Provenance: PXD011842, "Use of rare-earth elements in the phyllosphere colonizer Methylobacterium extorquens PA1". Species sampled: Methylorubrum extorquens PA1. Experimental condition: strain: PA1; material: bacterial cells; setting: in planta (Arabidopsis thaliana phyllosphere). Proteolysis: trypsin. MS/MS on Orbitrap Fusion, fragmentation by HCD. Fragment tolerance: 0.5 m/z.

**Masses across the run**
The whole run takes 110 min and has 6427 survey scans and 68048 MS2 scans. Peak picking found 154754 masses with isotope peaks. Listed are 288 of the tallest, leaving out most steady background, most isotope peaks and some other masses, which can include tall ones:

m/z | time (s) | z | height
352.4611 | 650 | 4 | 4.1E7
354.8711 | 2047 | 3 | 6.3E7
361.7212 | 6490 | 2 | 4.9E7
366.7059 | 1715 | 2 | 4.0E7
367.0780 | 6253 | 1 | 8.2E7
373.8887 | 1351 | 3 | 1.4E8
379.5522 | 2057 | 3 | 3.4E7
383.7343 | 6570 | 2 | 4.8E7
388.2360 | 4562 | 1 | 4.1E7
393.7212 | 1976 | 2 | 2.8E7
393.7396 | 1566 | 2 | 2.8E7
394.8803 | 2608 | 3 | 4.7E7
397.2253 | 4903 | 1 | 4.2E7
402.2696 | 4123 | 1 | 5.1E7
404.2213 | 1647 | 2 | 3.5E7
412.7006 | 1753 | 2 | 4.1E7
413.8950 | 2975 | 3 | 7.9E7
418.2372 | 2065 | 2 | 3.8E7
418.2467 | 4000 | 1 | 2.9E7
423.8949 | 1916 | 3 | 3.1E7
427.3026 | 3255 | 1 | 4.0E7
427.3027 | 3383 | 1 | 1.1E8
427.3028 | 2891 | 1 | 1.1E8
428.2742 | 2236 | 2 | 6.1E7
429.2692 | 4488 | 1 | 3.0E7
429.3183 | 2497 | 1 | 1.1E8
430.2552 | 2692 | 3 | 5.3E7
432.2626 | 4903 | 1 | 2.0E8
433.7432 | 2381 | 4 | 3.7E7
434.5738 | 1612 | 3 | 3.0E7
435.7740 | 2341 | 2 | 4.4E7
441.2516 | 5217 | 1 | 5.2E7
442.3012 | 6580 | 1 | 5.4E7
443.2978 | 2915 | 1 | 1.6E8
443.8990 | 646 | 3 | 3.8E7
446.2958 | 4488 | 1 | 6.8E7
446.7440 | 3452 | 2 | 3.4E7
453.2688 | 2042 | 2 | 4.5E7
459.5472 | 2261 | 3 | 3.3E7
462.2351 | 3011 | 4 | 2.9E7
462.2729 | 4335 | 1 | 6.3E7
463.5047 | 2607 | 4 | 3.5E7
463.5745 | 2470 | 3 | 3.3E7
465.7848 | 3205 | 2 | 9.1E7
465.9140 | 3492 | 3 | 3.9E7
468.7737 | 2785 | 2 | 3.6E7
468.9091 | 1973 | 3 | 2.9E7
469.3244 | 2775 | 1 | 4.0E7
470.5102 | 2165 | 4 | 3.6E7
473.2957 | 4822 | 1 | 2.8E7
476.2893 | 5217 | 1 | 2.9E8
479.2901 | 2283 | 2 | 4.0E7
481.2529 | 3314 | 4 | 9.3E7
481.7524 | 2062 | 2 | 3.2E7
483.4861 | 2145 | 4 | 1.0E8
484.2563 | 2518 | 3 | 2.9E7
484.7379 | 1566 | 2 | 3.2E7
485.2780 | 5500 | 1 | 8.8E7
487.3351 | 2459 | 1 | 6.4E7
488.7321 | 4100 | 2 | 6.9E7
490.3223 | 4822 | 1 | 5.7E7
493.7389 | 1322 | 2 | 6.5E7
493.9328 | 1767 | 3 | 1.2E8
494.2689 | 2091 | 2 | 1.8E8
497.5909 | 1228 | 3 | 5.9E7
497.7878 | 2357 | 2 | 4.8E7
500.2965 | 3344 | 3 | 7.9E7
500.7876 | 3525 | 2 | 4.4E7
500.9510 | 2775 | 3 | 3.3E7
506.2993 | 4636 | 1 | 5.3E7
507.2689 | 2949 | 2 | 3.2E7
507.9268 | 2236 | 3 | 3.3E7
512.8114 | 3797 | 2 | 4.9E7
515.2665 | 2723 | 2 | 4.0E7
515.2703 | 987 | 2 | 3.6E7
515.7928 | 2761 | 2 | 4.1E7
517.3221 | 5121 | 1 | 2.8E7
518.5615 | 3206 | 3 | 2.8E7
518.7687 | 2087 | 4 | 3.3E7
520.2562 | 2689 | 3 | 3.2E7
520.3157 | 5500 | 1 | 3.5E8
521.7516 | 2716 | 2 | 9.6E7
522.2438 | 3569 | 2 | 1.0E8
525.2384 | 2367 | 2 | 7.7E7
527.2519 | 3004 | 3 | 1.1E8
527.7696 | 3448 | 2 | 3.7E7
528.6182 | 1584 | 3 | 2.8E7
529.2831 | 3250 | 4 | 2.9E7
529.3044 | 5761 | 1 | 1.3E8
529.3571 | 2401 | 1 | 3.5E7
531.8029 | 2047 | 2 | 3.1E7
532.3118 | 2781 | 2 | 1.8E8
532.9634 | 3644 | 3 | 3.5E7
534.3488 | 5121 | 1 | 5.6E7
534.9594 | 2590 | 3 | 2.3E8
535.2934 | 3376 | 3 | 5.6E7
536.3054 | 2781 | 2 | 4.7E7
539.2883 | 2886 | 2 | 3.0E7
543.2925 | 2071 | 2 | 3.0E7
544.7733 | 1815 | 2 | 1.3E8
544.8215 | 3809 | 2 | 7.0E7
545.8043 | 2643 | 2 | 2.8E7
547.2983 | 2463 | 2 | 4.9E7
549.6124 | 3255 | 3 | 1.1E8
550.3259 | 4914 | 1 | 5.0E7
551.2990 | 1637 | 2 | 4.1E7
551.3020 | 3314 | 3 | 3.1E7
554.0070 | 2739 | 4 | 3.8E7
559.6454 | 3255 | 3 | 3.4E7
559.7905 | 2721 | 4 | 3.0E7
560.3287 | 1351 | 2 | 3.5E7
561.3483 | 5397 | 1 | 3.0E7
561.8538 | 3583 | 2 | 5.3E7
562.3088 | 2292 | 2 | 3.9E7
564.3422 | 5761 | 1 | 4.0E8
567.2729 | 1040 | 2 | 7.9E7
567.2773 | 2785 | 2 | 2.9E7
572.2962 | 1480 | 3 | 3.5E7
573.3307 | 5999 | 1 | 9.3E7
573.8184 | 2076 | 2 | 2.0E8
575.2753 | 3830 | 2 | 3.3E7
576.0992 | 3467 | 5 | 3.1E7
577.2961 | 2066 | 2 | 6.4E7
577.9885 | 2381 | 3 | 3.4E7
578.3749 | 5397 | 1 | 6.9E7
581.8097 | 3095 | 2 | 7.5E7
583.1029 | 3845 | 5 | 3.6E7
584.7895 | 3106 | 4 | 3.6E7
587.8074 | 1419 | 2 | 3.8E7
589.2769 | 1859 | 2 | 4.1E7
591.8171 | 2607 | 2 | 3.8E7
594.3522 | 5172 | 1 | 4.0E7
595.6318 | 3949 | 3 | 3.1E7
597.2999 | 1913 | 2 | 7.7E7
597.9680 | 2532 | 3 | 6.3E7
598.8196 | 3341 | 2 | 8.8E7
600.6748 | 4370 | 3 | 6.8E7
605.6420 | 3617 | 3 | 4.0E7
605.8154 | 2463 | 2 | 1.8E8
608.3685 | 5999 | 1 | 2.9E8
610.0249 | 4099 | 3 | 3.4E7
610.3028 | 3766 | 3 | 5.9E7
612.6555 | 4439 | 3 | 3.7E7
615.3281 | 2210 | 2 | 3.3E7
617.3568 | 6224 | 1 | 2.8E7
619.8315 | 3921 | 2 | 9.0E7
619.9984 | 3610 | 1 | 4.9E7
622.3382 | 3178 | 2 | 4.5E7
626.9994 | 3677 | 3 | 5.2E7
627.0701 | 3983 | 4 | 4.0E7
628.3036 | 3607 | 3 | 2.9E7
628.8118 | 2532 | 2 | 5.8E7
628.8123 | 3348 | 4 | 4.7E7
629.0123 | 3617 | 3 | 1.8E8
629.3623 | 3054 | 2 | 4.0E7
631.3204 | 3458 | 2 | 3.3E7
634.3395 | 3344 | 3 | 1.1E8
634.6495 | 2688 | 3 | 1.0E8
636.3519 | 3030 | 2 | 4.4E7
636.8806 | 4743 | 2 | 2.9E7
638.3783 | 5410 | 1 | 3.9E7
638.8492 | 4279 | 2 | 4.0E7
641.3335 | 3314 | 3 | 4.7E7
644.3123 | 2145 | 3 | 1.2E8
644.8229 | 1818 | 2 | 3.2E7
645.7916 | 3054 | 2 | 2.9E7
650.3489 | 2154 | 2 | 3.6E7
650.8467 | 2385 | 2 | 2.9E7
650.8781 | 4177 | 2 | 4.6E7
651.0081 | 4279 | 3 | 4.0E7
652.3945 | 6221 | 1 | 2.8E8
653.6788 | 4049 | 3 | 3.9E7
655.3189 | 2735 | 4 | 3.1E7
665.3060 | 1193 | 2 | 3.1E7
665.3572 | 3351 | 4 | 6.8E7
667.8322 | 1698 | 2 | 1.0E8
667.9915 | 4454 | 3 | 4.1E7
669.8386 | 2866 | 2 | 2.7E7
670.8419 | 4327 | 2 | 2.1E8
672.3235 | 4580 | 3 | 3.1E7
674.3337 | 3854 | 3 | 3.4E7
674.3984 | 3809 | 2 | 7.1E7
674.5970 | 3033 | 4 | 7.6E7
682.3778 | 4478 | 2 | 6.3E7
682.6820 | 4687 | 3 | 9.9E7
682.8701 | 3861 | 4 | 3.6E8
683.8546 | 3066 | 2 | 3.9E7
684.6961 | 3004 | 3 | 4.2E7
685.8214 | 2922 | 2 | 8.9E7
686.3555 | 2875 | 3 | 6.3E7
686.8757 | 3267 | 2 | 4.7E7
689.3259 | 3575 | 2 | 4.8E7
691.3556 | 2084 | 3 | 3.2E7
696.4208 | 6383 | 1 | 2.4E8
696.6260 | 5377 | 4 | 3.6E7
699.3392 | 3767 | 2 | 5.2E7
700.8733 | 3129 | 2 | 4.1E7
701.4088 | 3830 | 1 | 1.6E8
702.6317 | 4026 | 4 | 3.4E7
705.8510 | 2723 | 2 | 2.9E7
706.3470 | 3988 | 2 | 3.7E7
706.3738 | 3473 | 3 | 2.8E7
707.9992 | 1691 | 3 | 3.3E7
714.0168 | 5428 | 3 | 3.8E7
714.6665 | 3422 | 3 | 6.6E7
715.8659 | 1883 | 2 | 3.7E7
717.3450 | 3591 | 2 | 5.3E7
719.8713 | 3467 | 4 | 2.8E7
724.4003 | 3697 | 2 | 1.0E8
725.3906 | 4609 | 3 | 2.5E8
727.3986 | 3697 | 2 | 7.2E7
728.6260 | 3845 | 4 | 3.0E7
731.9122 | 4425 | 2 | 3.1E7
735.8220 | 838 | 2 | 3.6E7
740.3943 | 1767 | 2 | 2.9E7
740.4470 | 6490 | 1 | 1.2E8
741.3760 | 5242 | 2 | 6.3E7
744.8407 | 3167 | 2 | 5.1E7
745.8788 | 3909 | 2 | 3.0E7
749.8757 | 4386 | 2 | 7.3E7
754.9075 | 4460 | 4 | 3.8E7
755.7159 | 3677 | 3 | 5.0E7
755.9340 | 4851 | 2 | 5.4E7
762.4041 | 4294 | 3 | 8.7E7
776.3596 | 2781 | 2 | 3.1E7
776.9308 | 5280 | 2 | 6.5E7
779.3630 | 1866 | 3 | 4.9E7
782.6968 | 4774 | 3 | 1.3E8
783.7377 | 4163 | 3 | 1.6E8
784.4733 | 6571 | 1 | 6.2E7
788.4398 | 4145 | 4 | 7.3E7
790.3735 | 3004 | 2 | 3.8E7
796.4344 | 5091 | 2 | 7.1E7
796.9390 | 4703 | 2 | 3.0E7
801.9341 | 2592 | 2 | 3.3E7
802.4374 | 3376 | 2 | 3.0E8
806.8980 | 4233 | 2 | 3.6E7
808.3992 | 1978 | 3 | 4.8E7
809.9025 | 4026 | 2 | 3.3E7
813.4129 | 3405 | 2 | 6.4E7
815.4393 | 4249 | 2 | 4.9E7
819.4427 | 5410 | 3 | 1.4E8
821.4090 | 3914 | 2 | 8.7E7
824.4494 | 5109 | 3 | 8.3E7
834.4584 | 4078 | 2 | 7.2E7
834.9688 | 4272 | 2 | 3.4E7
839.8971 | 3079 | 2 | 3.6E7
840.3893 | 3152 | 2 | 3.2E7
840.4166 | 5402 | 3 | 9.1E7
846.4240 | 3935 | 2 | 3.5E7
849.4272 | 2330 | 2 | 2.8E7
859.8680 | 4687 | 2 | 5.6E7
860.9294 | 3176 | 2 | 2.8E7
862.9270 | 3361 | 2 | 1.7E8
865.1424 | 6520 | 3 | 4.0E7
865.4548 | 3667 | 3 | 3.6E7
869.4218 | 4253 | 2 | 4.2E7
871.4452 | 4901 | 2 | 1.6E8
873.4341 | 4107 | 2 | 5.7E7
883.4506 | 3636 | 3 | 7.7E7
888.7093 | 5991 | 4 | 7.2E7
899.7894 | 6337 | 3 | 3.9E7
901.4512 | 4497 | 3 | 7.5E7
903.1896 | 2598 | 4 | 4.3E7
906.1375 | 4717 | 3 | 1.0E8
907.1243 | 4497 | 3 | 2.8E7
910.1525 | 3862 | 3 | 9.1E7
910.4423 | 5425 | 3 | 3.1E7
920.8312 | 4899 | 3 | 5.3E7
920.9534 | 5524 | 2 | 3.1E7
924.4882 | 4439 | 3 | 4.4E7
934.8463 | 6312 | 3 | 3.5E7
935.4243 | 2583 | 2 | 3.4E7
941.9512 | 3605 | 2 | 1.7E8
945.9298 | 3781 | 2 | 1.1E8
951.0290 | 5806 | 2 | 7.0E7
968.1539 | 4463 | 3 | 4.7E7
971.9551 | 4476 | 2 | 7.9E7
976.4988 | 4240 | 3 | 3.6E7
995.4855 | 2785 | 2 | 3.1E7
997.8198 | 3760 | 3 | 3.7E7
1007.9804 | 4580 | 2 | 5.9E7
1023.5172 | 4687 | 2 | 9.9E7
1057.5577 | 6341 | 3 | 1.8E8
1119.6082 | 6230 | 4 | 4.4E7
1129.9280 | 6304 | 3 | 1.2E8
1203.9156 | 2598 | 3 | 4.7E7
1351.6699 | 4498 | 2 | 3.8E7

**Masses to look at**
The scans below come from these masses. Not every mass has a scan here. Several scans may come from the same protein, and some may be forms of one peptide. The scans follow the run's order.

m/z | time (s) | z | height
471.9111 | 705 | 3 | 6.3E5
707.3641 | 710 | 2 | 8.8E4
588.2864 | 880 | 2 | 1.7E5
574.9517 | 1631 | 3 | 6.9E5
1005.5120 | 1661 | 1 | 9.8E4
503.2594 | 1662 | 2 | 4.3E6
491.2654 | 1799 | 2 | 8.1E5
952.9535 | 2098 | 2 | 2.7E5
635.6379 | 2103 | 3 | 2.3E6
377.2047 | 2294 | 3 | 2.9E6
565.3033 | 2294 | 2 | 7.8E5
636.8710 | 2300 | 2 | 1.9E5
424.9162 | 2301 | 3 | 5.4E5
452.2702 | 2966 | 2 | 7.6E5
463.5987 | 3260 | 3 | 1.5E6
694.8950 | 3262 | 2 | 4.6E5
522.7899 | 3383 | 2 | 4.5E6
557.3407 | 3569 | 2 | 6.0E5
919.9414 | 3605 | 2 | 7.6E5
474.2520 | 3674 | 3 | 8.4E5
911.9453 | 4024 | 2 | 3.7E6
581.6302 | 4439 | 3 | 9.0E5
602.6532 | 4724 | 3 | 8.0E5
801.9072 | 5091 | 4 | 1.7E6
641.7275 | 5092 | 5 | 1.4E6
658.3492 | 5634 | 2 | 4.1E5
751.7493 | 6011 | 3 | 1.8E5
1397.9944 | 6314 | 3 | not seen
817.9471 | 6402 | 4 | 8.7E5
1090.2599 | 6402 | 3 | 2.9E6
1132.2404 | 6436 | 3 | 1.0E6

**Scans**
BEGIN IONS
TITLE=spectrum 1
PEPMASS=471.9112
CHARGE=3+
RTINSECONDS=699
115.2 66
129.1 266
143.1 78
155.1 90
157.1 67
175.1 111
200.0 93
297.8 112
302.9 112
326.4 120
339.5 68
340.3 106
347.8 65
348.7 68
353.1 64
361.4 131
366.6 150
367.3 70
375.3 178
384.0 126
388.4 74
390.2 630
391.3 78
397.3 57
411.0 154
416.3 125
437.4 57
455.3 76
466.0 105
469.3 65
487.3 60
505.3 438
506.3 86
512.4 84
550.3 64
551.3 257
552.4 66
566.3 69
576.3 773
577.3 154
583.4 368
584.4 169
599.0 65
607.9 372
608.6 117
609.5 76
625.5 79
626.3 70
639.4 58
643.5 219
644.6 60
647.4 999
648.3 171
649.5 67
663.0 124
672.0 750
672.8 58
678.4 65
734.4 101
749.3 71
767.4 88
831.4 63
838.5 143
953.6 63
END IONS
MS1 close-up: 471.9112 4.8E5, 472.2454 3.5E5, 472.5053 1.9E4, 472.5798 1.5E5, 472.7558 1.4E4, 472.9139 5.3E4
Possible peptides:
  AGALRNPSAADSQR 99%
Marked peaks: 129.1 b2 | 175.1 y1 | 200.0 b3 | 375.3 b8-H2O^2+ | 390.2 y3 | 391.3 y3 M+1 | 411.0 b9-H2O^2+ | 416.3 y8^2+ | 455.3 b10^2+ | 466.0 prec-H2O^3+ | 469.3 b5 | 487.3 y4-H2O | 505.3 y4 | 506.3 y4 M+1 | 551.3 y10^2+ | 566.3 b6-NH3 | 576.3 y5 | 577.3 y5 M+1 | 583.4 b6 | 584.4 b6 M+1 | 607.9 y11^2+ | 643.5 y12^2+ | 647.4 y6 | 648.3 y6 M+1 | 663.0 y13-H2O^2+ | 672.0 y13^2+ | 734.4 y7 | 767.4 b8 | 831.4 y8 | 838.5 b9

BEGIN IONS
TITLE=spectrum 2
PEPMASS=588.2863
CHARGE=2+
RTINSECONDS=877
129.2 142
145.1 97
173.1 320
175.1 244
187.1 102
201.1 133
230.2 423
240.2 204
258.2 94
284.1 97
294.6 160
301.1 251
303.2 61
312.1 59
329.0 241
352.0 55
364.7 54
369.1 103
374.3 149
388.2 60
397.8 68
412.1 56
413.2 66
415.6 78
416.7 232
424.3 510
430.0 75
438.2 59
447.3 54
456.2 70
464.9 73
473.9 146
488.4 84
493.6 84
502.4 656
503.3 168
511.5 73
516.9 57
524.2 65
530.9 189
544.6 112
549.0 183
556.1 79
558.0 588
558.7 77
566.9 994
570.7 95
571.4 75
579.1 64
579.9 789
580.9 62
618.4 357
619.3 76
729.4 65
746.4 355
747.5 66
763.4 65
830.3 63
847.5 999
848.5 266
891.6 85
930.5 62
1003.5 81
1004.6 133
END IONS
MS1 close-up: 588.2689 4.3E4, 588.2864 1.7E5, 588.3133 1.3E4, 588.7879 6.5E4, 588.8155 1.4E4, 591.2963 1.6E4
Possible peptides:
  (carb)-EGVTQDEAKR 90%
Marked peaks: 145.1 a1 | 173.1 b1 | 175.1 y1 | 230.2 b2 | 301.1 a3 | 303.2 y2 | 364.7 y6-H2O^2+ | 374.3 y3 | 412.1 b4-H2O | 413.2 b4-NH3 | 424.3 y7^2+ | 473.9 y8^2+ | 502.4 y9^2+ | 618.4 y5 | 619.3 y5 M+1 | 729.4 y6-NH3 | 746.4 y6 | 747.5 y6 M+1 | 847.5 y7 | 848.5 y7 M+1 | 1003.5 y9

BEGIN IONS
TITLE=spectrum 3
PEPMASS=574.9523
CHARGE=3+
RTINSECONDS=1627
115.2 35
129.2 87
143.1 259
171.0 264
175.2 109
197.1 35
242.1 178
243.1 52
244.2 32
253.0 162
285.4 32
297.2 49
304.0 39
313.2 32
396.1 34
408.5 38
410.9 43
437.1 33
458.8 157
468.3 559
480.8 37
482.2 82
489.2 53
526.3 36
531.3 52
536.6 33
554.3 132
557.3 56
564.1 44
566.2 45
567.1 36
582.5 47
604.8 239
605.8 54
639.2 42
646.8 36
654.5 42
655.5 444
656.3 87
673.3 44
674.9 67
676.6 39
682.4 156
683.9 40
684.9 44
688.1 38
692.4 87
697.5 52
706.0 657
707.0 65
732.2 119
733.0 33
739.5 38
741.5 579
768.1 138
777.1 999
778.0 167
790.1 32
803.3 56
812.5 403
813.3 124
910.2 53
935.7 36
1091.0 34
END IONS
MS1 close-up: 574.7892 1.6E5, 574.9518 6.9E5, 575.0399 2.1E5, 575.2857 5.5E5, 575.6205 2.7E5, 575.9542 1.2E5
Possible peptides:
  VAAATTTGDAGFERAER 99%
Marked peaks: 143.1 a2 | 171.0 b2 | 175.2 y1 | 242.1 b3 | 304.0 y2 | 313.2 b4 | 396.1 b5-H2O | 458.8 b11^2+ | 468.3 y8^2+ | 531.3 y4 | 554.3 y10^2+ | 604.8 y11^2+ | 655.5 y12^2+ | 673.3 b8 | 674.9 b14^2+ | 706.0 y13^2+ | 741.5 y14^2+ | 768.1 y15-H2O^2+ | 777.1 y15^2+ | 812.5 y16^2+

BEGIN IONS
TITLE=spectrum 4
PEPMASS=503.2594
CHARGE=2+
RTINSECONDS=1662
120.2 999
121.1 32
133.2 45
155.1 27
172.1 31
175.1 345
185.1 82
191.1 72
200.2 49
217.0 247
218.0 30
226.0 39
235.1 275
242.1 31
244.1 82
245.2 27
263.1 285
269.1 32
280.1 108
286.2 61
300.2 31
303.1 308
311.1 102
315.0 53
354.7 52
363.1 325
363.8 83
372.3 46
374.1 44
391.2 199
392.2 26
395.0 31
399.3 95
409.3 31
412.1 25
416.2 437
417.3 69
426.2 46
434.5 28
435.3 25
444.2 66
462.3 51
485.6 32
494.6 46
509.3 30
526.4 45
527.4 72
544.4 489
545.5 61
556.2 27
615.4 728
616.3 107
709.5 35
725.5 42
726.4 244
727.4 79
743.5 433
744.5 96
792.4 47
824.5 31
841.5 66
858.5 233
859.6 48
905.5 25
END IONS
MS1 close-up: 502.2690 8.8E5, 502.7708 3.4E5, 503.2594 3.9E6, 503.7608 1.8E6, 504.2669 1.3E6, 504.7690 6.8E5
Possible peptides:
  FDQAQLQR 99%
Marked peaks: 175.1 y1 | 235.1 a2 | 263.1 b2 | 286.2 y2-NH3 | 303.1 y2 | 363.1 a3 | 372.3 y6^2+ | 374.1 b3-NH3 | 391.2 b3 | 392.2 b3 M+1 | 399.3 y3-NH3 | 416.2 y3 | 417.3 y3 M+1 | 444.2 b4-H2O | 462.3 b4 | 526.4 y4-H2O | 544.4 y4 | 545.5 y4 M+1 | 615.4 y5 | 616.3 y5 M+1 | 726.4 y6-NH3 | 727.4 y6-NH3 M+1 | 743.5 y6 | 744.5 y6 M+1 | 841.5 y7-NH3 | 858.5 y7 | 859.6 y7 M+1

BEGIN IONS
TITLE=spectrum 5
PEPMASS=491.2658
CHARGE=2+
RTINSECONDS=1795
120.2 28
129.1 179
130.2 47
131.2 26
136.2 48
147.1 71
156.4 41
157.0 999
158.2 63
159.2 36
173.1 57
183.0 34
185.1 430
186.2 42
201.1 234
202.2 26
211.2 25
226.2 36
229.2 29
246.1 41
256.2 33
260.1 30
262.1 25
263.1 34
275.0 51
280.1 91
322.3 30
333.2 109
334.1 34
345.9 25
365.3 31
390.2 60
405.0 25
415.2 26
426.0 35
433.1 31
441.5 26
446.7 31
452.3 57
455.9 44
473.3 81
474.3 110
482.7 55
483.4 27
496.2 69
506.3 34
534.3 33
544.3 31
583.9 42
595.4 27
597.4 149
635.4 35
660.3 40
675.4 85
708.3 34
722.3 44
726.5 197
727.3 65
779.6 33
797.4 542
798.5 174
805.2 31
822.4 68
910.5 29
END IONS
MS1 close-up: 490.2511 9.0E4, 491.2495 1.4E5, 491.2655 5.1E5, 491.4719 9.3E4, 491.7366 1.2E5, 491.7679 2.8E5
Possible peptides:
  ALAETYSVK 99%
Marked peaks: 129.1 y1-H2O | 136.2 Y immonium | 147.1 y1 | 157.0 a2 | 185.1 b2 | 229.2 y2-NH3 | 246.1 y2 | 256.2 b3 | 333.2 y3 | 496.2 y4 | 597.4 y5 | 726.5 y6 | 727.3 y6 M+1 | 797.4 y7 | 798.5 y7 M+1 | 910.5 y8

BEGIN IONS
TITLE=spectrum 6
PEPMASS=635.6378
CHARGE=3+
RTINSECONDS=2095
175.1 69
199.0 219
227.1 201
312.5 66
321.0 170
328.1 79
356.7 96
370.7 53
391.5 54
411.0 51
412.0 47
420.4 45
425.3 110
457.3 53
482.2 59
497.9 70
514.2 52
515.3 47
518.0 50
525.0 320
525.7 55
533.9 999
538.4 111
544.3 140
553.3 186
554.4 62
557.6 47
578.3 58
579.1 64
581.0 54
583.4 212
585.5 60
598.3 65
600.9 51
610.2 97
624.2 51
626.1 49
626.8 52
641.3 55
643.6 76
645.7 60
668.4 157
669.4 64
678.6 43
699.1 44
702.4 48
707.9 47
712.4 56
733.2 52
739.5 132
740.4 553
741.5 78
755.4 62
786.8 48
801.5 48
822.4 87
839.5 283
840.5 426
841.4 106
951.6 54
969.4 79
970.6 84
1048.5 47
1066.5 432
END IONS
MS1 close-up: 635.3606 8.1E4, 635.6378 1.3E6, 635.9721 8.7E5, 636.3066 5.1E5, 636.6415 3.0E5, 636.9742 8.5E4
Possible peptides:
  NDKGEPVVPETADQYSR 99%
Marked peaks: 175.1 y1 | 321.0 b6^2+ | 420.4 b8^2+ | 425.3 y3 | 544.3 b5 | 553.3 y4 | 554.4 y4 M+1 | 583.4 y10^2+ | 641.3 b6 | 668.4 y5 | 669.4 y5 M+1 | 712.4 a7 | 739.5 y6 | 740.4 b7 | 741.5 b7 M+1 | 822.4 b15^2+ or y7-H2O | 839.5 b8 | 840.5 y7 | 841.4 y7 M+1 | 969.4 y8 | 1066.5 y9

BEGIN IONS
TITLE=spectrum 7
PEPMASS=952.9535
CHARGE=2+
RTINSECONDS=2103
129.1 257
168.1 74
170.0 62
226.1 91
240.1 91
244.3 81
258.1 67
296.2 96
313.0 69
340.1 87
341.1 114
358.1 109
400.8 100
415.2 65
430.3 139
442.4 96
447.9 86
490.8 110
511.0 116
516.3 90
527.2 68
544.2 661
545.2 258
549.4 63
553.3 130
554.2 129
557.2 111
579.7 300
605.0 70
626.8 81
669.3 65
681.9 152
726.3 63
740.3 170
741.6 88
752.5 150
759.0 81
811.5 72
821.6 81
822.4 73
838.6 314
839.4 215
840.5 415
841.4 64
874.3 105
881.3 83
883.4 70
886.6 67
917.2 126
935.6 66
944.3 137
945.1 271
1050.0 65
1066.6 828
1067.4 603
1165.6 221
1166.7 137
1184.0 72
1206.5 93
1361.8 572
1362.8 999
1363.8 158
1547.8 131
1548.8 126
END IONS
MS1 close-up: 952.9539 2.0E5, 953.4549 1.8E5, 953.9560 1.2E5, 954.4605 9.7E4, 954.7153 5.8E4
Same neutral mass as scan 6, at another charge and at about the same time. Shared peaks include scan 6's b5, b7, y4, y7 and y9.
Possible peptides:
  NDKGEPVVPETADQYSR 99%
Marked peaks: 340.1 b3-H2O | 341.1 b3-NH3 | 358.1 b3 | 415.2 b4 | 516.3 a5 | 527.2 b5-NH3 | 544.2 b5 | 545.2 b5 M+1 | 553.3 y4 | 740.3 b7 | 811.5 a8 | 838.6 y15^2+ | 840.5 y7 | 841.4 y7 M+1 | 944.3 prec-H2O^2+ | 1066.6 y9 | 1067.4 y9 M+1 | 1165.6 y10 | 1166.7 b11 | 1361.8 y12 | 1547.8 y14 | 1548.8 y14 M+1

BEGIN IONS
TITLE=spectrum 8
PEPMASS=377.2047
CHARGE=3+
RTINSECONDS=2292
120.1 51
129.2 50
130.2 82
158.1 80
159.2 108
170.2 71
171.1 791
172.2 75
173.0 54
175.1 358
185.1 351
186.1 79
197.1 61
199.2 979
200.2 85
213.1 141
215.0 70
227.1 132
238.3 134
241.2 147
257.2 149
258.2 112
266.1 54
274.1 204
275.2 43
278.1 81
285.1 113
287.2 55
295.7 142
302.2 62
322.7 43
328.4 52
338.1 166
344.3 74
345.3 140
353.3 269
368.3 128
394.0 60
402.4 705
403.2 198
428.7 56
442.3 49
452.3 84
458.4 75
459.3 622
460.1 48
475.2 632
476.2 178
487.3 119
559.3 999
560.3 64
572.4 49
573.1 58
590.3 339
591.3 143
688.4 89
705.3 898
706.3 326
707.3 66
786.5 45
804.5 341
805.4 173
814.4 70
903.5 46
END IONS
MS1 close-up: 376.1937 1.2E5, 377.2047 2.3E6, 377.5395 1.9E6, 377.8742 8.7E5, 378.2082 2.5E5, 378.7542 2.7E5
Possible peptides:
  LLVVDDHYR 99%
Marked peaks: 158.1 y1-NH3 | 175.1 y1 | 199.2 a2 | 213.1 b4^2+ | 227.1 b2 | 238.3 y3^2+ | 295.7 y4^2+ | 328.4 b6^2+ | 338.1 y2 | 353.3 y5^2+ | 402.4 y6^2+ | 452.3 y7^2+ | 475.2 y3 | 476.2 y3 M+1 | 590.3 y4 | 591.3 y4 M+1 | 705.3 y5 | 706.3 y5 M+1 | 804.5 y6 | 805.4 y6 M+1 | 903.5 y7

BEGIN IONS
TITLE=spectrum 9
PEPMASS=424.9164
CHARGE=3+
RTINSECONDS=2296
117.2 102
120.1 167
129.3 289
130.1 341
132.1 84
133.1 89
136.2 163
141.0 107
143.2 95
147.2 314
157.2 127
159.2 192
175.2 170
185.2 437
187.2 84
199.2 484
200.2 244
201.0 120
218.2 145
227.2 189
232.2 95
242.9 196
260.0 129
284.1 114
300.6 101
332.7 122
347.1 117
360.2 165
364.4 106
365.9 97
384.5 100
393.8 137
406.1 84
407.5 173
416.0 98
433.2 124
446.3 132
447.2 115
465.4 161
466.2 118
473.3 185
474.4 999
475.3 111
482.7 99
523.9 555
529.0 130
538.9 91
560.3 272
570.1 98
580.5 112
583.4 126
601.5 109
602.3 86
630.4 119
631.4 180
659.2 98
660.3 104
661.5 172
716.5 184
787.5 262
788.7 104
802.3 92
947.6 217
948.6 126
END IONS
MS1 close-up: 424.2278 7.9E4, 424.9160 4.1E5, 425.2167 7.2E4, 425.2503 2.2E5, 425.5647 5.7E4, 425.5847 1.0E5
Possible peptides:
  LLVC(cam)ADKIAAAK 99%
Marked peaks: 130.1 y1-NH3 | 147.2 y1 | 199.2 a2 | 218.2 y2 | 227.2 b2 | 360.2 y4 | 473.3 y5 | 474.4 y9^2+ | 523.9 y10^2+ | 580.5 y11^2+ | 601.5 y6 | 716.5 y7 | 787.5 y8 | 947.6 y9 | 948.6 y9 M+1

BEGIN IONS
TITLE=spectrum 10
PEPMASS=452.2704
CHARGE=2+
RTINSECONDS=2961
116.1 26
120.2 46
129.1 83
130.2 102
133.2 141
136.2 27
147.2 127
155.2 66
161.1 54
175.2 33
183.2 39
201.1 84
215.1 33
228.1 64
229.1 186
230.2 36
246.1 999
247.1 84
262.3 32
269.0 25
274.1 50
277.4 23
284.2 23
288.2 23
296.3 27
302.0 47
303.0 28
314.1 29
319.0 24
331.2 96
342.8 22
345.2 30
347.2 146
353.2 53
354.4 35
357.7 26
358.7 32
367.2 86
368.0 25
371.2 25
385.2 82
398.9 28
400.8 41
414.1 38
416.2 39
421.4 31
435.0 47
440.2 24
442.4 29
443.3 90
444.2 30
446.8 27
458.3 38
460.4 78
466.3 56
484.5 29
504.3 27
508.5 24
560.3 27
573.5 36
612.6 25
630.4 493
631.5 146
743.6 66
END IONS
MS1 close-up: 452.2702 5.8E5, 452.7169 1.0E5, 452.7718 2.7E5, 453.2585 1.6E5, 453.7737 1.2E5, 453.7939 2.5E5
Possible peptides:
  C(cam)IGLITVK 99%
Marked peaks: 129.1 y1-H2O | 130.2 y1-NH3 | 133.2 a1 | 147.2 y1 | 229.1 y2-NH3 | 246.1 y2 or a2 | 274.1 b2 | 331.2 b3 | 347.2 y3 | 460.4 y4 | 573.5 y5 | 630.4 y6 | 631.5 y6 M+1 | 743.6 y7

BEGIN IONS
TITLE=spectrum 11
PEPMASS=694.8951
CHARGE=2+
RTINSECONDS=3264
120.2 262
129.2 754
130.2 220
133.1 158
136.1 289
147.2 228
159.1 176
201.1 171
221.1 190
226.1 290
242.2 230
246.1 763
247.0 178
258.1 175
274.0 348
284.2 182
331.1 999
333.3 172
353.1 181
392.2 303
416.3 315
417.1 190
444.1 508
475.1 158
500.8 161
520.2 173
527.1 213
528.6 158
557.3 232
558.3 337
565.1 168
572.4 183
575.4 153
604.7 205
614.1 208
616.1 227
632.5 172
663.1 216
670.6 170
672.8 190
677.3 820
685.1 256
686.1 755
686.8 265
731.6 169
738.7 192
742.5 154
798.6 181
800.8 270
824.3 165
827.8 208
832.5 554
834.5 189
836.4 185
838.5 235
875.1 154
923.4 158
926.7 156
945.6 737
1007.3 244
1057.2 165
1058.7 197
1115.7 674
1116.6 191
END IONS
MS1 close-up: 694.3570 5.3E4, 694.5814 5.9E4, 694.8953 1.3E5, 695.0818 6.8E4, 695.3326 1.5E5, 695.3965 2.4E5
Relative to scan 10, the neutral mass is about 485.25 Da heavier. Recurring here: scan 10's b2, b3 and y1. Shifted by that mass: scan 10's y3 to 832.5 (y7 here), y4 to 945.6 (y8 here), y5 to 1058.7 (y9 here), y6 to 1115.7 (y10 here).
Possible peptides:
  C(cam)IGLITVKDIEK 99%
Marked peaks: 129.2 y1-H2O | 133.1 a1 | 147.2 y1 | 246.1 a2 | 258.1 y2-H2O | 274.0 b2 | 331.1 b3 | 416.3 a4 | 557.3 b5 | 558.3 y10^2+ | 632.5 y5 | 686.1 prec-H2O^2+ | 731.6 y6 | 832.5 y7 | 945.6 y8 | 1058.7 y9 | 1115.7 y10 | 1116.6 y10 M+1

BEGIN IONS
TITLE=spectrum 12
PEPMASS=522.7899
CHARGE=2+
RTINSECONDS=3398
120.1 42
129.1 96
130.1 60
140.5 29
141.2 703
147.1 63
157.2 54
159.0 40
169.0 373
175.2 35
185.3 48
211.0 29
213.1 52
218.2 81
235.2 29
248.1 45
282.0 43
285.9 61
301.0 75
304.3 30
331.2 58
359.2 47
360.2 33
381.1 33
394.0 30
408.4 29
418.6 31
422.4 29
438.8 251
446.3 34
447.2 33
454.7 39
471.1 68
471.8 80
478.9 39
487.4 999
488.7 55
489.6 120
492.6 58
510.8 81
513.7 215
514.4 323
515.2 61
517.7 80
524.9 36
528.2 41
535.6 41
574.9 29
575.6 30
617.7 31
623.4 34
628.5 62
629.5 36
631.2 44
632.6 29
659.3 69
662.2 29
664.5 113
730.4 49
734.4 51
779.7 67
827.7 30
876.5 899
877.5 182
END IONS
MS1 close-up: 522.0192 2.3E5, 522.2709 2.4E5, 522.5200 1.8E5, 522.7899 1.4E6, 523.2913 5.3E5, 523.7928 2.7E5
Possible peptides:
  APPDFSVLAK 99%
Marked peaks: 120.1 F immonium | 129.1 y1-H2O | 141.2 a2 | 147.1 y1 | 169.0 b2 | 218.2 y2 | 331.2 y3 | 381.1 b4 | 438.8 y8^2+ | 487.4 y9^2+ | 513.7 prec-H2O^2+ | 528.2 b5 | 664.5 y6 | 876.5 y8 | 877.5 y8 M+1

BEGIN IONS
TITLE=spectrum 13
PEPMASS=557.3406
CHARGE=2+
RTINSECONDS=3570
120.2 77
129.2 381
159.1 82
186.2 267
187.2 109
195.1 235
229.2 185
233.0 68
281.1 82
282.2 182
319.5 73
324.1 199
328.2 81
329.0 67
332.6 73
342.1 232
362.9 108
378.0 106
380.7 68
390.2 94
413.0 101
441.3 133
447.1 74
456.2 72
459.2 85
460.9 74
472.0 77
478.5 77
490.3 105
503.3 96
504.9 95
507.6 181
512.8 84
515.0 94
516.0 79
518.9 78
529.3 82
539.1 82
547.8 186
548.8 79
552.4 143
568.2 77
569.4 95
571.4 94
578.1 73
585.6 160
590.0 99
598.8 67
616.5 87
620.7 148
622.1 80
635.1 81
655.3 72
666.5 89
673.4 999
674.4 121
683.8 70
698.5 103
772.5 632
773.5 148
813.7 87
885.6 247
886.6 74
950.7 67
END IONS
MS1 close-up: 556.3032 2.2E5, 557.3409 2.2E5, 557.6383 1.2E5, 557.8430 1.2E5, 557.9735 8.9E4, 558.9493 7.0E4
Possible peptides:
  (carb)-GKLVGILTNR 80%
Marked peaks: 229.2 b2 | 342.1 b3 | 390.2 y3 | 441.3 b4 | 503.3 y4 | 507.6 y9^2+ | 616.5 y5 | 673.4 y6 | 674.4 y6 M+1 | 772.5 y7 | 773.5 y7 M+1 | 885.6 y8 | 886.6 y8 M+1

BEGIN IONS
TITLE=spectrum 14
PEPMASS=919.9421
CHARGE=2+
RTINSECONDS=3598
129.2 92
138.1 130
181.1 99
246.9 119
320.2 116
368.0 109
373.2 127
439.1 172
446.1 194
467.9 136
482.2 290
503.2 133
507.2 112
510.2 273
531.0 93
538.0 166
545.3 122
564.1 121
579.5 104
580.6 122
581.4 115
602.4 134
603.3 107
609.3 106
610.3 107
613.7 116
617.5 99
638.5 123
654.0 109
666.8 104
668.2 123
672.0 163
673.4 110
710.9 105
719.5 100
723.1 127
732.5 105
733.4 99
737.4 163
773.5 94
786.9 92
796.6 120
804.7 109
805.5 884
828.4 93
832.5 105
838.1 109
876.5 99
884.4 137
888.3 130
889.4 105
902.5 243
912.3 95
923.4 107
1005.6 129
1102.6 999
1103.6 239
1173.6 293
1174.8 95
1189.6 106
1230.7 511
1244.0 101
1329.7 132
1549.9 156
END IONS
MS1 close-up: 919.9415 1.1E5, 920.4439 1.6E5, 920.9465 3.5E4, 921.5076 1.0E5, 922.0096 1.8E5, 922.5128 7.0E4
Possible peptides:
  AAM(ox)GYVGAPTVPEFQER 99%
Marked peaks: 482.2 a5 | 510.2 b5 | 579.5 y4 | 581.4 a6 | 609.3 b6 | 719.5 b8-H2O | 737.4 b8 | 805.5 y6 | 1005.6 y8 | 1102.6 y9 | 1103.6 y9 M+1 | 1173.6 y10 | 1230.7 y11 | 1329.7 y12 | 1549.9 y14

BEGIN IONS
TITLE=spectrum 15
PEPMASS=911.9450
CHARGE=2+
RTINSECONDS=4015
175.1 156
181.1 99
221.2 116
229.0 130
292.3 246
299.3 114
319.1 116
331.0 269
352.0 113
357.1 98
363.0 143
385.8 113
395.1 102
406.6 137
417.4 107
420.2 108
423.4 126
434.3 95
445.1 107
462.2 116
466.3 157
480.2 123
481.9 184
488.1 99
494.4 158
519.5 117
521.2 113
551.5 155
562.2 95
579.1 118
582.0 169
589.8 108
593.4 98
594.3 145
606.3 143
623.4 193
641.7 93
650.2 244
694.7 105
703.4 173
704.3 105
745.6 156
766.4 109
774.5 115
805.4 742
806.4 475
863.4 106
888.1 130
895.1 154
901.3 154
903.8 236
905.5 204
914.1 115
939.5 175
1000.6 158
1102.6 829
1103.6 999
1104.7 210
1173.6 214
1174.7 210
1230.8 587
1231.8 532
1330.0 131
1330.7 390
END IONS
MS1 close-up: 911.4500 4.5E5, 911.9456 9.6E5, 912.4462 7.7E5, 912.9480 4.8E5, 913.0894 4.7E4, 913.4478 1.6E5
Relative to scan 14, the neutral mass is about 15.99 Da lighter. Shared peaks include that scan's y4, y6, y9, y10 and y11. Shifted by that mass: scan 14's b6 to 593.4.
Possible peptides:
  AAMGYVGAPTVPEFQER 99%
Marked peaks: 175.1 y1 | 331.0 b4 | 466.3 a5 | 494.4 b5 or y8-H2O^2+ | 562.2 y4-NH3 | 579.1 y4 | 593.4 b6 | 650.2 b7 | 703.4 b8-H2O | 805.4 y6 | 806.4 y6 M+1 | 1000.6 b11-H2O | 1102.6 y9 | 1173.6 y10 | 1230.8 y11 | 1231.8 y11 M+1

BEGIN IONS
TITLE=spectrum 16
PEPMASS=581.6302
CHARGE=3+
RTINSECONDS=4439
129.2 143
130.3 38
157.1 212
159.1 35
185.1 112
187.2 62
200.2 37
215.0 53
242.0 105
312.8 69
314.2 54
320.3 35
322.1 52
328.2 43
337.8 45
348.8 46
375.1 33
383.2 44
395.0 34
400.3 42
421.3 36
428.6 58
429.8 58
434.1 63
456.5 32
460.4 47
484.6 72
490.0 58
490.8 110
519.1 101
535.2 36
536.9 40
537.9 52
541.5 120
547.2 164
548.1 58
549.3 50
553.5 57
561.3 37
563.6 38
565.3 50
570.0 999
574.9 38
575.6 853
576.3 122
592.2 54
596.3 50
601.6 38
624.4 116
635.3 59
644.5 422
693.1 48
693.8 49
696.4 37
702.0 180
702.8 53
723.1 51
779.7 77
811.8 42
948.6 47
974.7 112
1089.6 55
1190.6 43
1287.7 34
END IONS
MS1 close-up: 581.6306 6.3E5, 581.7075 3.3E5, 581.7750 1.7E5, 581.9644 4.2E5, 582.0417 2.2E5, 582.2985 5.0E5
Possible peptides:
  ALGVDPTDYDFKVFR 99%
Marked peaks: 157.1 a2 or y1-H2O | 185.1 b2 | 242.0 b3 | 322.1 y2 | 348.8 y5^2+ | 421.3 y3 | 553.5 b6 | 575.6 prec-H2O^3+ | 644.5 y10^2+ | 696.4 y5 | 702.0 y11^2+ | 974.7 y7 | 1089.6 y8 | 1190.6 y9 | 1287.7 y10

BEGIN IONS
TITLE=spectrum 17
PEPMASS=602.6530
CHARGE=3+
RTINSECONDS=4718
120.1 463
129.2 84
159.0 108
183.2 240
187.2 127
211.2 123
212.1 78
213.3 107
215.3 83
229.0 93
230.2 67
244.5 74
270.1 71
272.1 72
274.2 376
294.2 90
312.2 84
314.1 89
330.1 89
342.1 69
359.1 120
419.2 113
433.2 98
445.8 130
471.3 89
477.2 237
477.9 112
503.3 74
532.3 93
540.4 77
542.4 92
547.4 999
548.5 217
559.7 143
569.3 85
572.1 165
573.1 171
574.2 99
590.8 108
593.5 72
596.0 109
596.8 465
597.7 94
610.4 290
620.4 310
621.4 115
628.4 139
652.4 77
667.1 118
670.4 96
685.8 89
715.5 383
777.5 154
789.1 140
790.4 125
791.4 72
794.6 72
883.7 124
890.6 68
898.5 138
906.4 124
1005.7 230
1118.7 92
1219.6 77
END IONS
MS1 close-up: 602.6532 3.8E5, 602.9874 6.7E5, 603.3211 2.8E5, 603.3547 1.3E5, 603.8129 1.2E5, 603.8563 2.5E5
Possible peptides:
  QTFPITLDLDDPRFK 99%
Marked peaks: 120.1 F immonium | 129.2 y1-H2O | 213.3 b2-NH3 | 274.2 y4^2+ | 294.2 y2 | 445.8 y7^2+ | 503.3 y8^2+ | 547.4 y4 | 548.5 y4 M+1 | 559.7 y9^2+ | 573.1 b10^2+ | 596.8 prec-H2O^3+ | 610.4 y10^2+ | 667.1 y11^2+ | 715.5 y12^2+ | 777.5 y6 | 789.1 y13^2+ | 890.6 y7 | 1005.7 y8 | 1118.7 y9 | 1219.6 y10

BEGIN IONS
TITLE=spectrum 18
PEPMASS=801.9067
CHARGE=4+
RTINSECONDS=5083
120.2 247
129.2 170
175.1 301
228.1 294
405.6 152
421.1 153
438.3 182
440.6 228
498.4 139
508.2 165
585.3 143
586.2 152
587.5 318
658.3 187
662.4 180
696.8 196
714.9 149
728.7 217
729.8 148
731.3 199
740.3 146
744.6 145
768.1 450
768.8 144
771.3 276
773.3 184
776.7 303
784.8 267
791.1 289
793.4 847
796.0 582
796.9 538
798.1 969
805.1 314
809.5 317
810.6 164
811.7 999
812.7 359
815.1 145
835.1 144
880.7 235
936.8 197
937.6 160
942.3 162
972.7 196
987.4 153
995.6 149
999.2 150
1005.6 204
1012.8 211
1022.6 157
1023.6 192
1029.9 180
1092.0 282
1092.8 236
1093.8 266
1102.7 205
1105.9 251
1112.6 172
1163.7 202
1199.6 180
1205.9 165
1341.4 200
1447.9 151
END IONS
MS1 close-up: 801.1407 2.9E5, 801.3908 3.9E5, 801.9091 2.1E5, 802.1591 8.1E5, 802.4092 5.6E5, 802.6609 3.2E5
Possible peptides:
  KYESGMVLNPITIHPDETLADAFEVMKR 90%
Marked peaks: 120.2 F immonium | 175.1 y1 | 498.4 y8^2+ | 508.2 b4 | 662.4 y5 | 728.7 y19^3+ | 809.5 y6 | 810.6 y6 M+1 | 811.7 y14^2+ | 936.8 y16^2+ | 987.4 y17^2+ | 995.6 y8 | 1022.6 b9 | 1092.0 y19^2+ | 1102.7 b10-NH3 | 1105.9 b20^2+ | 1205.9 y21^2+

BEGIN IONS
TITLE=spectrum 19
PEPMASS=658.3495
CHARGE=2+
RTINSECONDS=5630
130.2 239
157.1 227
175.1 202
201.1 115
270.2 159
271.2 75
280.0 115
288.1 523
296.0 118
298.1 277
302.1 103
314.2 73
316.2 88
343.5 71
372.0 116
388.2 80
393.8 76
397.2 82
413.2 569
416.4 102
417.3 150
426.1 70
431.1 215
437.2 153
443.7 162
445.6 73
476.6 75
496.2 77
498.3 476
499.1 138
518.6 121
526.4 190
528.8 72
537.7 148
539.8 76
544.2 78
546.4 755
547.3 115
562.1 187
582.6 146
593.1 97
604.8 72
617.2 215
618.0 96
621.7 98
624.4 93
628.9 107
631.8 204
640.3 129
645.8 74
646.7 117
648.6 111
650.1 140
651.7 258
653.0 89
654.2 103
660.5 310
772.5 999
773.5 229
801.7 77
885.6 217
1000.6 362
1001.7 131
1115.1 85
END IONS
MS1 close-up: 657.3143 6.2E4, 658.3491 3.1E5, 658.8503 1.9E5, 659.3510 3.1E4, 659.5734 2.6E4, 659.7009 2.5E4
Possible peptides:
  EWDILIEELR 99%
Marked peaks: 157.1 y1-H2O | 175.1 y1 | 270.2 y2-H2O | 288.1 a2 or y2 | 298.1 b2-H2O | 316.2 b2 | 413.2 b3-H2O | 417.3 y3 | 431.1 b3 | 526.4 b4-H2O | 544.2 b4 | 546.4 y4 | 547.3 y4 M+1 | 772.5 y6 | 773.5 y6 M+1 | 885.6 y7 | 1000.6 y8 | 1001.7 y8 M+1

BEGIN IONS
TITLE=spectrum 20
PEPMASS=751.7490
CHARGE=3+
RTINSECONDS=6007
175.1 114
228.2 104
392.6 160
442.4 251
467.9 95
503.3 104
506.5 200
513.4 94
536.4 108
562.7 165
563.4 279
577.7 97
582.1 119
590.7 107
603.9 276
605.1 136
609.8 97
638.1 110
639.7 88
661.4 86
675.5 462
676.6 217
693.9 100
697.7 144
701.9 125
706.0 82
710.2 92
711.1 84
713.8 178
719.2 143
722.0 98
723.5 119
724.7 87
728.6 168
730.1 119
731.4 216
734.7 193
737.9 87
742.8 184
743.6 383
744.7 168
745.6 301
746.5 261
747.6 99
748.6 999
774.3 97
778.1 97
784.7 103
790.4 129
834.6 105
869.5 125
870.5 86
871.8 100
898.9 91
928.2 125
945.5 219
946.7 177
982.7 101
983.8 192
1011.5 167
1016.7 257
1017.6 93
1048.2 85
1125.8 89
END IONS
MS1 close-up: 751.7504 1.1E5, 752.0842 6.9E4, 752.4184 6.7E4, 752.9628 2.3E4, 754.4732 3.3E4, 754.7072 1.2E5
Possible peptides:
  (carb)-VKQLSNAVQIIAGNVATAEGAR 35%
Marked peaks: 175.1 y1 | 228.2 y2-H2O | 442.4 b8^2+ | 503.3 y5 | 506.5 b9^2+ | 675.5 y7 | 676.6 y7 M+1 | 774.3 y8 | 784.7 b7 | 790.4 b15^2+ | 871.8 y18^2+ | 928.2 y19^2+ | 945.5 y10 | 1011.5 b9 | 1016.7 y11 | 1017.6 y11 M+1

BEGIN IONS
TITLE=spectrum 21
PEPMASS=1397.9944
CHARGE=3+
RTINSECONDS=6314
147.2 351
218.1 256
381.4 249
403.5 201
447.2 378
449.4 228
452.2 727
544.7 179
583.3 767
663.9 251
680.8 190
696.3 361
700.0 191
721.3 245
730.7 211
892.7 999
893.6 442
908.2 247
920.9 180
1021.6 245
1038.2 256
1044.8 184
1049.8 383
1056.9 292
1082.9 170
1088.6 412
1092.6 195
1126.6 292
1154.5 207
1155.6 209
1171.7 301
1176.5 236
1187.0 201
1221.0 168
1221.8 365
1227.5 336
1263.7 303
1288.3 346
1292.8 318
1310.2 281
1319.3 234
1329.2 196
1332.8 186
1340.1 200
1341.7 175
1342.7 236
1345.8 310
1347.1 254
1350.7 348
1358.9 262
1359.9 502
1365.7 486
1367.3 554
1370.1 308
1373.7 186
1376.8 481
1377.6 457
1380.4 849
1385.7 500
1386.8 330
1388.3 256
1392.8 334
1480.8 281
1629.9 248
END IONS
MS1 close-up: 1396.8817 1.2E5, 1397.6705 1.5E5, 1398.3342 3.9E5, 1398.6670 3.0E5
Possible peptides: no reliable match

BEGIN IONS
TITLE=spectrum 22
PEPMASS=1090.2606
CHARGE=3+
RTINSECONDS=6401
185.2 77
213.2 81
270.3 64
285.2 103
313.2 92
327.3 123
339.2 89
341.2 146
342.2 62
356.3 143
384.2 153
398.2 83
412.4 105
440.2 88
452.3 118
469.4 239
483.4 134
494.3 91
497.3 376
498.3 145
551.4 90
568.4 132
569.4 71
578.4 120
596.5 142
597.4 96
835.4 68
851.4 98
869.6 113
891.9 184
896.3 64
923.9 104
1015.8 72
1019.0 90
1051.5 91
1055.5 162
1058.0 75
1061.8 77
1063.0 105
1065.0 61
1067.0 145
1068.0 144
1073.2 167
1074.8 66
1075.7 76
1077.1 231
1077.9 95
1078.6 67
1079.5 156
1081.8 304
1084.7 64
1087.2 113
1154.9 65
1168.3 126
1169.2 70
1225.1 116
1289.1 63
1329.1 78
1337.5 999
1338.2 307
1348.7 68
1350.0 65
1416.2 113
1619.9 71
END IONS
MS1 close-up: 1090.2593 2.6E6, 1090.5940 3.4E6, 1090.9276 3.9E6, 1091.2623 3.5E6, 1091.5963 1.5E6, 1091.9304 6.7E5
Possible peptides:
  IVAGVGVPQLTALMEAVEAAHGADVPVIADGGIK 90%
Marked peaks: 185.2 a2 | 213.2 b2 | 313.2 a4 | 341.2 b4 | 356.3 y4-H2O | 412.4 a5 | 440.2 b5 | 469.4 a6 | 497.3 b6 | 498.3 b6 M+1 | 596.5 b7 | 869.6 y9 | 891.9 y27^3+ | 1058.0 b22^2+ | 1073.2 y22-H2O^2+ | 1078.6 a12 | 1081.8 y22^2+ | 1168.3 y24^2+ | 1225.1 y25^2+ | 1289.1 y26^2+ | 1337.5 y27^2+ | 1348.7 y14 | 1619.9 y17

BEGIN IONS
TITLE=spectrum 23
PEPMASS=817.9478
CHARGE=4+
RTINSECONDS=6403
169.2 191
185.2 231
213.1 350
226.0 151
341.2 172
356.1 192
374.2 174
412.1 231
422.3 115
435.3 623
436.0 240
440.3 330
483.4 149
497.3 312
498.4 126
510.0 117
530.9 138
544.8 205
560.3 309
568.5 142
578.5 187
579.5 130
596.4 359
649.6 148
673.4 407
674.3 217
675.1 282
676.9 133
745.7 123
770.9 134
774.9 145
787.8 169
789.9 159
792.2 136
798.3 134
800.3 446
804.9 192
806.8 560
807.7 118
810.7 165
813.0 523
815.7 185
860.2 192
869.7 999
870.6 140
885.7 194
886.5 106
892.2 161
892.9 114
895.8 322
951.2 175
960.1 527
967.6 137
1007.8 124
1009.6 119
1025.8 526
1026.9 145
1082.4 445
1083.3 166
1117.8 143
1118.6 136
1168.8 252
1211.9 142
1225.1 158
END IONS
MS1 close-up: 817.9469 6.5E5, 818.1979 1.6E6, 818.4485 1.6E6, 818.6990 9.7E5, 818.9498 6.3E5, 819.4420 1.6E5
The same neutral mass as scan 22, in a different charge state and at about the same time. Shared peaks include scan 22's b2, b4, b5, b6, b7, y9 and y25^2+.
Possible peptides:
  IVAGVGVPQLTALMEAVEAAHGADVPVIADGGIK 99%
Marked peaks: 185.2 a2 | 213.1 b2 | 341.2 b4 | 374.2 y4 | 422.3 b5-H2O | 435.3 y9^2+ | 440.3 b5 | 497.3 b6 | 498.4 b6 M+1 | 560.3 y6 | 596.4 b7 | 673.4 y7 | 674.3 y7 M+1 | 860.2 y18^2+ | 869.7 y9 | 870.6 y9 M+1 | 895.8 y19^2+ | 960.1 y20^2+ | 1025.8 y21^2+ | 1082.4 y22^2+ | 1117.8 y23^2+ | 1225.1 y25^2+

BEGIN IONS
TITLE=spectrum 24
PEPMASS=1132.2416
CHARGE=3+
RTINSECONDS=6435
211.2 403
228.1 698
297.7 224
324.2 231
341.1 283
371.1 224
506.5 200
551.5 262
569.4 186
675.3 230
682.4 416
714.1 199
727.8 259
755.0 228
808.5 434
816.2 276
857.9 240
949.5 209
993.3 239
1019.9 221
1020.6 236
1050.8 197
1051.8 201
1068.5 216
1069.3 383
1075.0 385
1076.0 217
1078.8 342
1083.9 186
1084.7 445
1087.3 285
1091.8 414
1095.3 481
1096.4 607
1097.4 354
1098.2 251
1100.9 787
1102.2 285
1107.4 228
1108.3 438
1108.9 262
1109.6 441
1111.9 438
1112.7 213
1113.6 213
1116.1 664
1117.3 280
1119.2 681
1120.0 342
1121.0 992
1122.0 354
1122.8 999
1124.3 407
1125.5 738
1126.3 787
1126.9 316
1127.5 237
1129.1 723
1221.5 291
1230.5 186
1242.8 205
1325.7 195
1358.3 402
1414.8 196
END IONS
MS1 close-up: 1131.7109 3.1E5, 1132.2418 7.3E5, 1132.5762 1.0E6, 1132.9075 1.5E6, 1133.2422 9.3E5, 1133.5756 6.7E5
Possible peptides:
  LNMPIIASAMDTVTEAPMAIAMAQN(deam)GGLGVIHR 85%
Marked peaks: 228.1 b2 | 341.1 b3-H2O | 569.4 b5 | 682.4 b6 | 755.0 y15^2+ | 808.5 y8 | 1019.9 y20^2+ | 1051.8 y10 | 1069.3 y21^2+ | 1122.8 y11 | 1126.3 prec-H2O^3+ | 1242.8 y24^2+

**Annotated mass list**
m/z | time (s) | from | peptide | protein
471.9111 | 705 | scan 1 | AGALRNPSAADSQR | atpE
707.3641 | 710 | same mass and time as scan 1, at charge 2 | AGALRNPSAADSQR | atpE
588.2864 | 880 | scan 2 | (carb)-EGVTQDEAKR | guaB
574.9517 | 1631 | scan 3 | VAAATTTGDAGFERAER | guaB
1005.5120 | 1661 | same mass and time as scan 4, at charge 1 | FDQAQLQR | Cytochrome c1 (A0AAX3W8Q0)
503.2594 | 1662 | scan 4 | FDQAQLQR | Cytochrome c1 (A0AAX3W8Q0)
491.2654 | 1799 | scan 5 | ALAETYSVK | Cytochrome c1 (A0AAX3W8Q0)
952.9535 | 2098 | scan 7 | NDKGEPVVPETADQYSR | Cytochrome c1 (A0AAX3W8Q0)
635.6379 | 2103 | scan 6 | NDKGEPVVPETADQYSR | Cytochrome c1 (A0AAX3W8Q0)
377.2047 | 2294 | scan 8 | LLVVDDHYR | guaB
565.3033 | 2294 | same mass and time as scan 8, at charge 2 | LLVVDDHYR | guaB
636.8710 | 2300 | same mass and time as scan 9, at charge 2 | LLVC(cam)ADKIAAAK | acsF
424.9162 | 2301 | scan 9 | LLVC(cam)ADKIAAAK | acsF
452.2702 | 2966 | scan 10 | C(cam)IGLITVK | guaB
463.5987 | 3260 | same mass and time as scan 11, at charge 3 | C(cam)IGLITVKDIEK | guaB
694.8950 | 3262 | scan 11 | C(cam)IGLITVKDIEK | guaB
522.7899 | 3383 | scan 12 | APPDFSVLAK | Cytochrome c1 (A0AAX3W8Q0)
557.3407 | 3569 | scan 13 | (carb)-GKLVGILTNR (uncertain) | guaB, if the peptide is right
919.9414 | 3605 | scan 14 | AAM(ox)GYVGAPTVPEFQER | guaB
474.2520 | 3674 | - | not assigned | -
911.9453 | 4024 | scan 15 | AAMGYVGAPTVPEFQER | guaB
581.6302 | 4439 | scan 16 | ALGVDPTDYDFKVFR | acsF
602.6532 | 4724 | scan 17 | QTFPITLDLDDPRFK | acsF
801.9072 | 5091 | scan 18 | KYESGMVLNPITIHPDETLADAFEVMKR | guaB
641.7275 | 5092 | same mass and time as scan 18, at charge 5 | KYESGMVLNPITIHPDETLADAFEVMKR | guaB
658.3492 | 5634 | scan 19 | EWDILIEELR | acsF
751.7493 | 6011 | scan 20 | (carb)-VKQLSNAVQIIAGNVATAEGAR (only a guess) | guaB, if the peptide is right
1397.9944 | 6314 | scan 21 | not assigned | -
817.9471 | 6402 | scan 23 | IVAGVGVPQLTALMEAVEAAHGADVPVIADGGIK | guaB
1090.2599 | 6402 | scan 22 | IVAGVGVPQLTALMEAVEAAHGADVPVIADGGIK | guaB
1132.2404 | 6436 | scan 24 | LNMPIIASAMDTVTEAPMAIAMAQN(deam)GGLGVIHR | guaB

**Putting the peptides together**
- Scans 2, 3, 8, 10, 11, 14, 15, 18, 22, 23 and 24: 9 peptides of Inosine-5'-monophosphate dehydrogenase (guaB, A0A1S1P243, Methylorubrum extorquens). These scans cover residues 44-76, 92-119, 172-181, 191-211, 228-244, 317-350 and 449-465 of its 496 residues. Scans 13 and 20 may belong here too.
- Scans 4, 5, 6, 7 and 12: 4 peptides of Cytochrome c1 (KEC54_14390, A0AAX3W8Q0, Methylorubrum extorquens). These scans cover residues 45-52, 90-98, 135-144 and 220-236 of its 297 residues.
- Scans 9, 16, 17 and 19: 4 peptides of Aerobic magnesium-protoporphyrin IX monomethyl ester [oxidative] cyclase (acsF, A0AAX3WH39, Methylorubrum extorquens). These scans cover residues 56-65, 266-280, 288-302 and 308-319 of its 364 residues.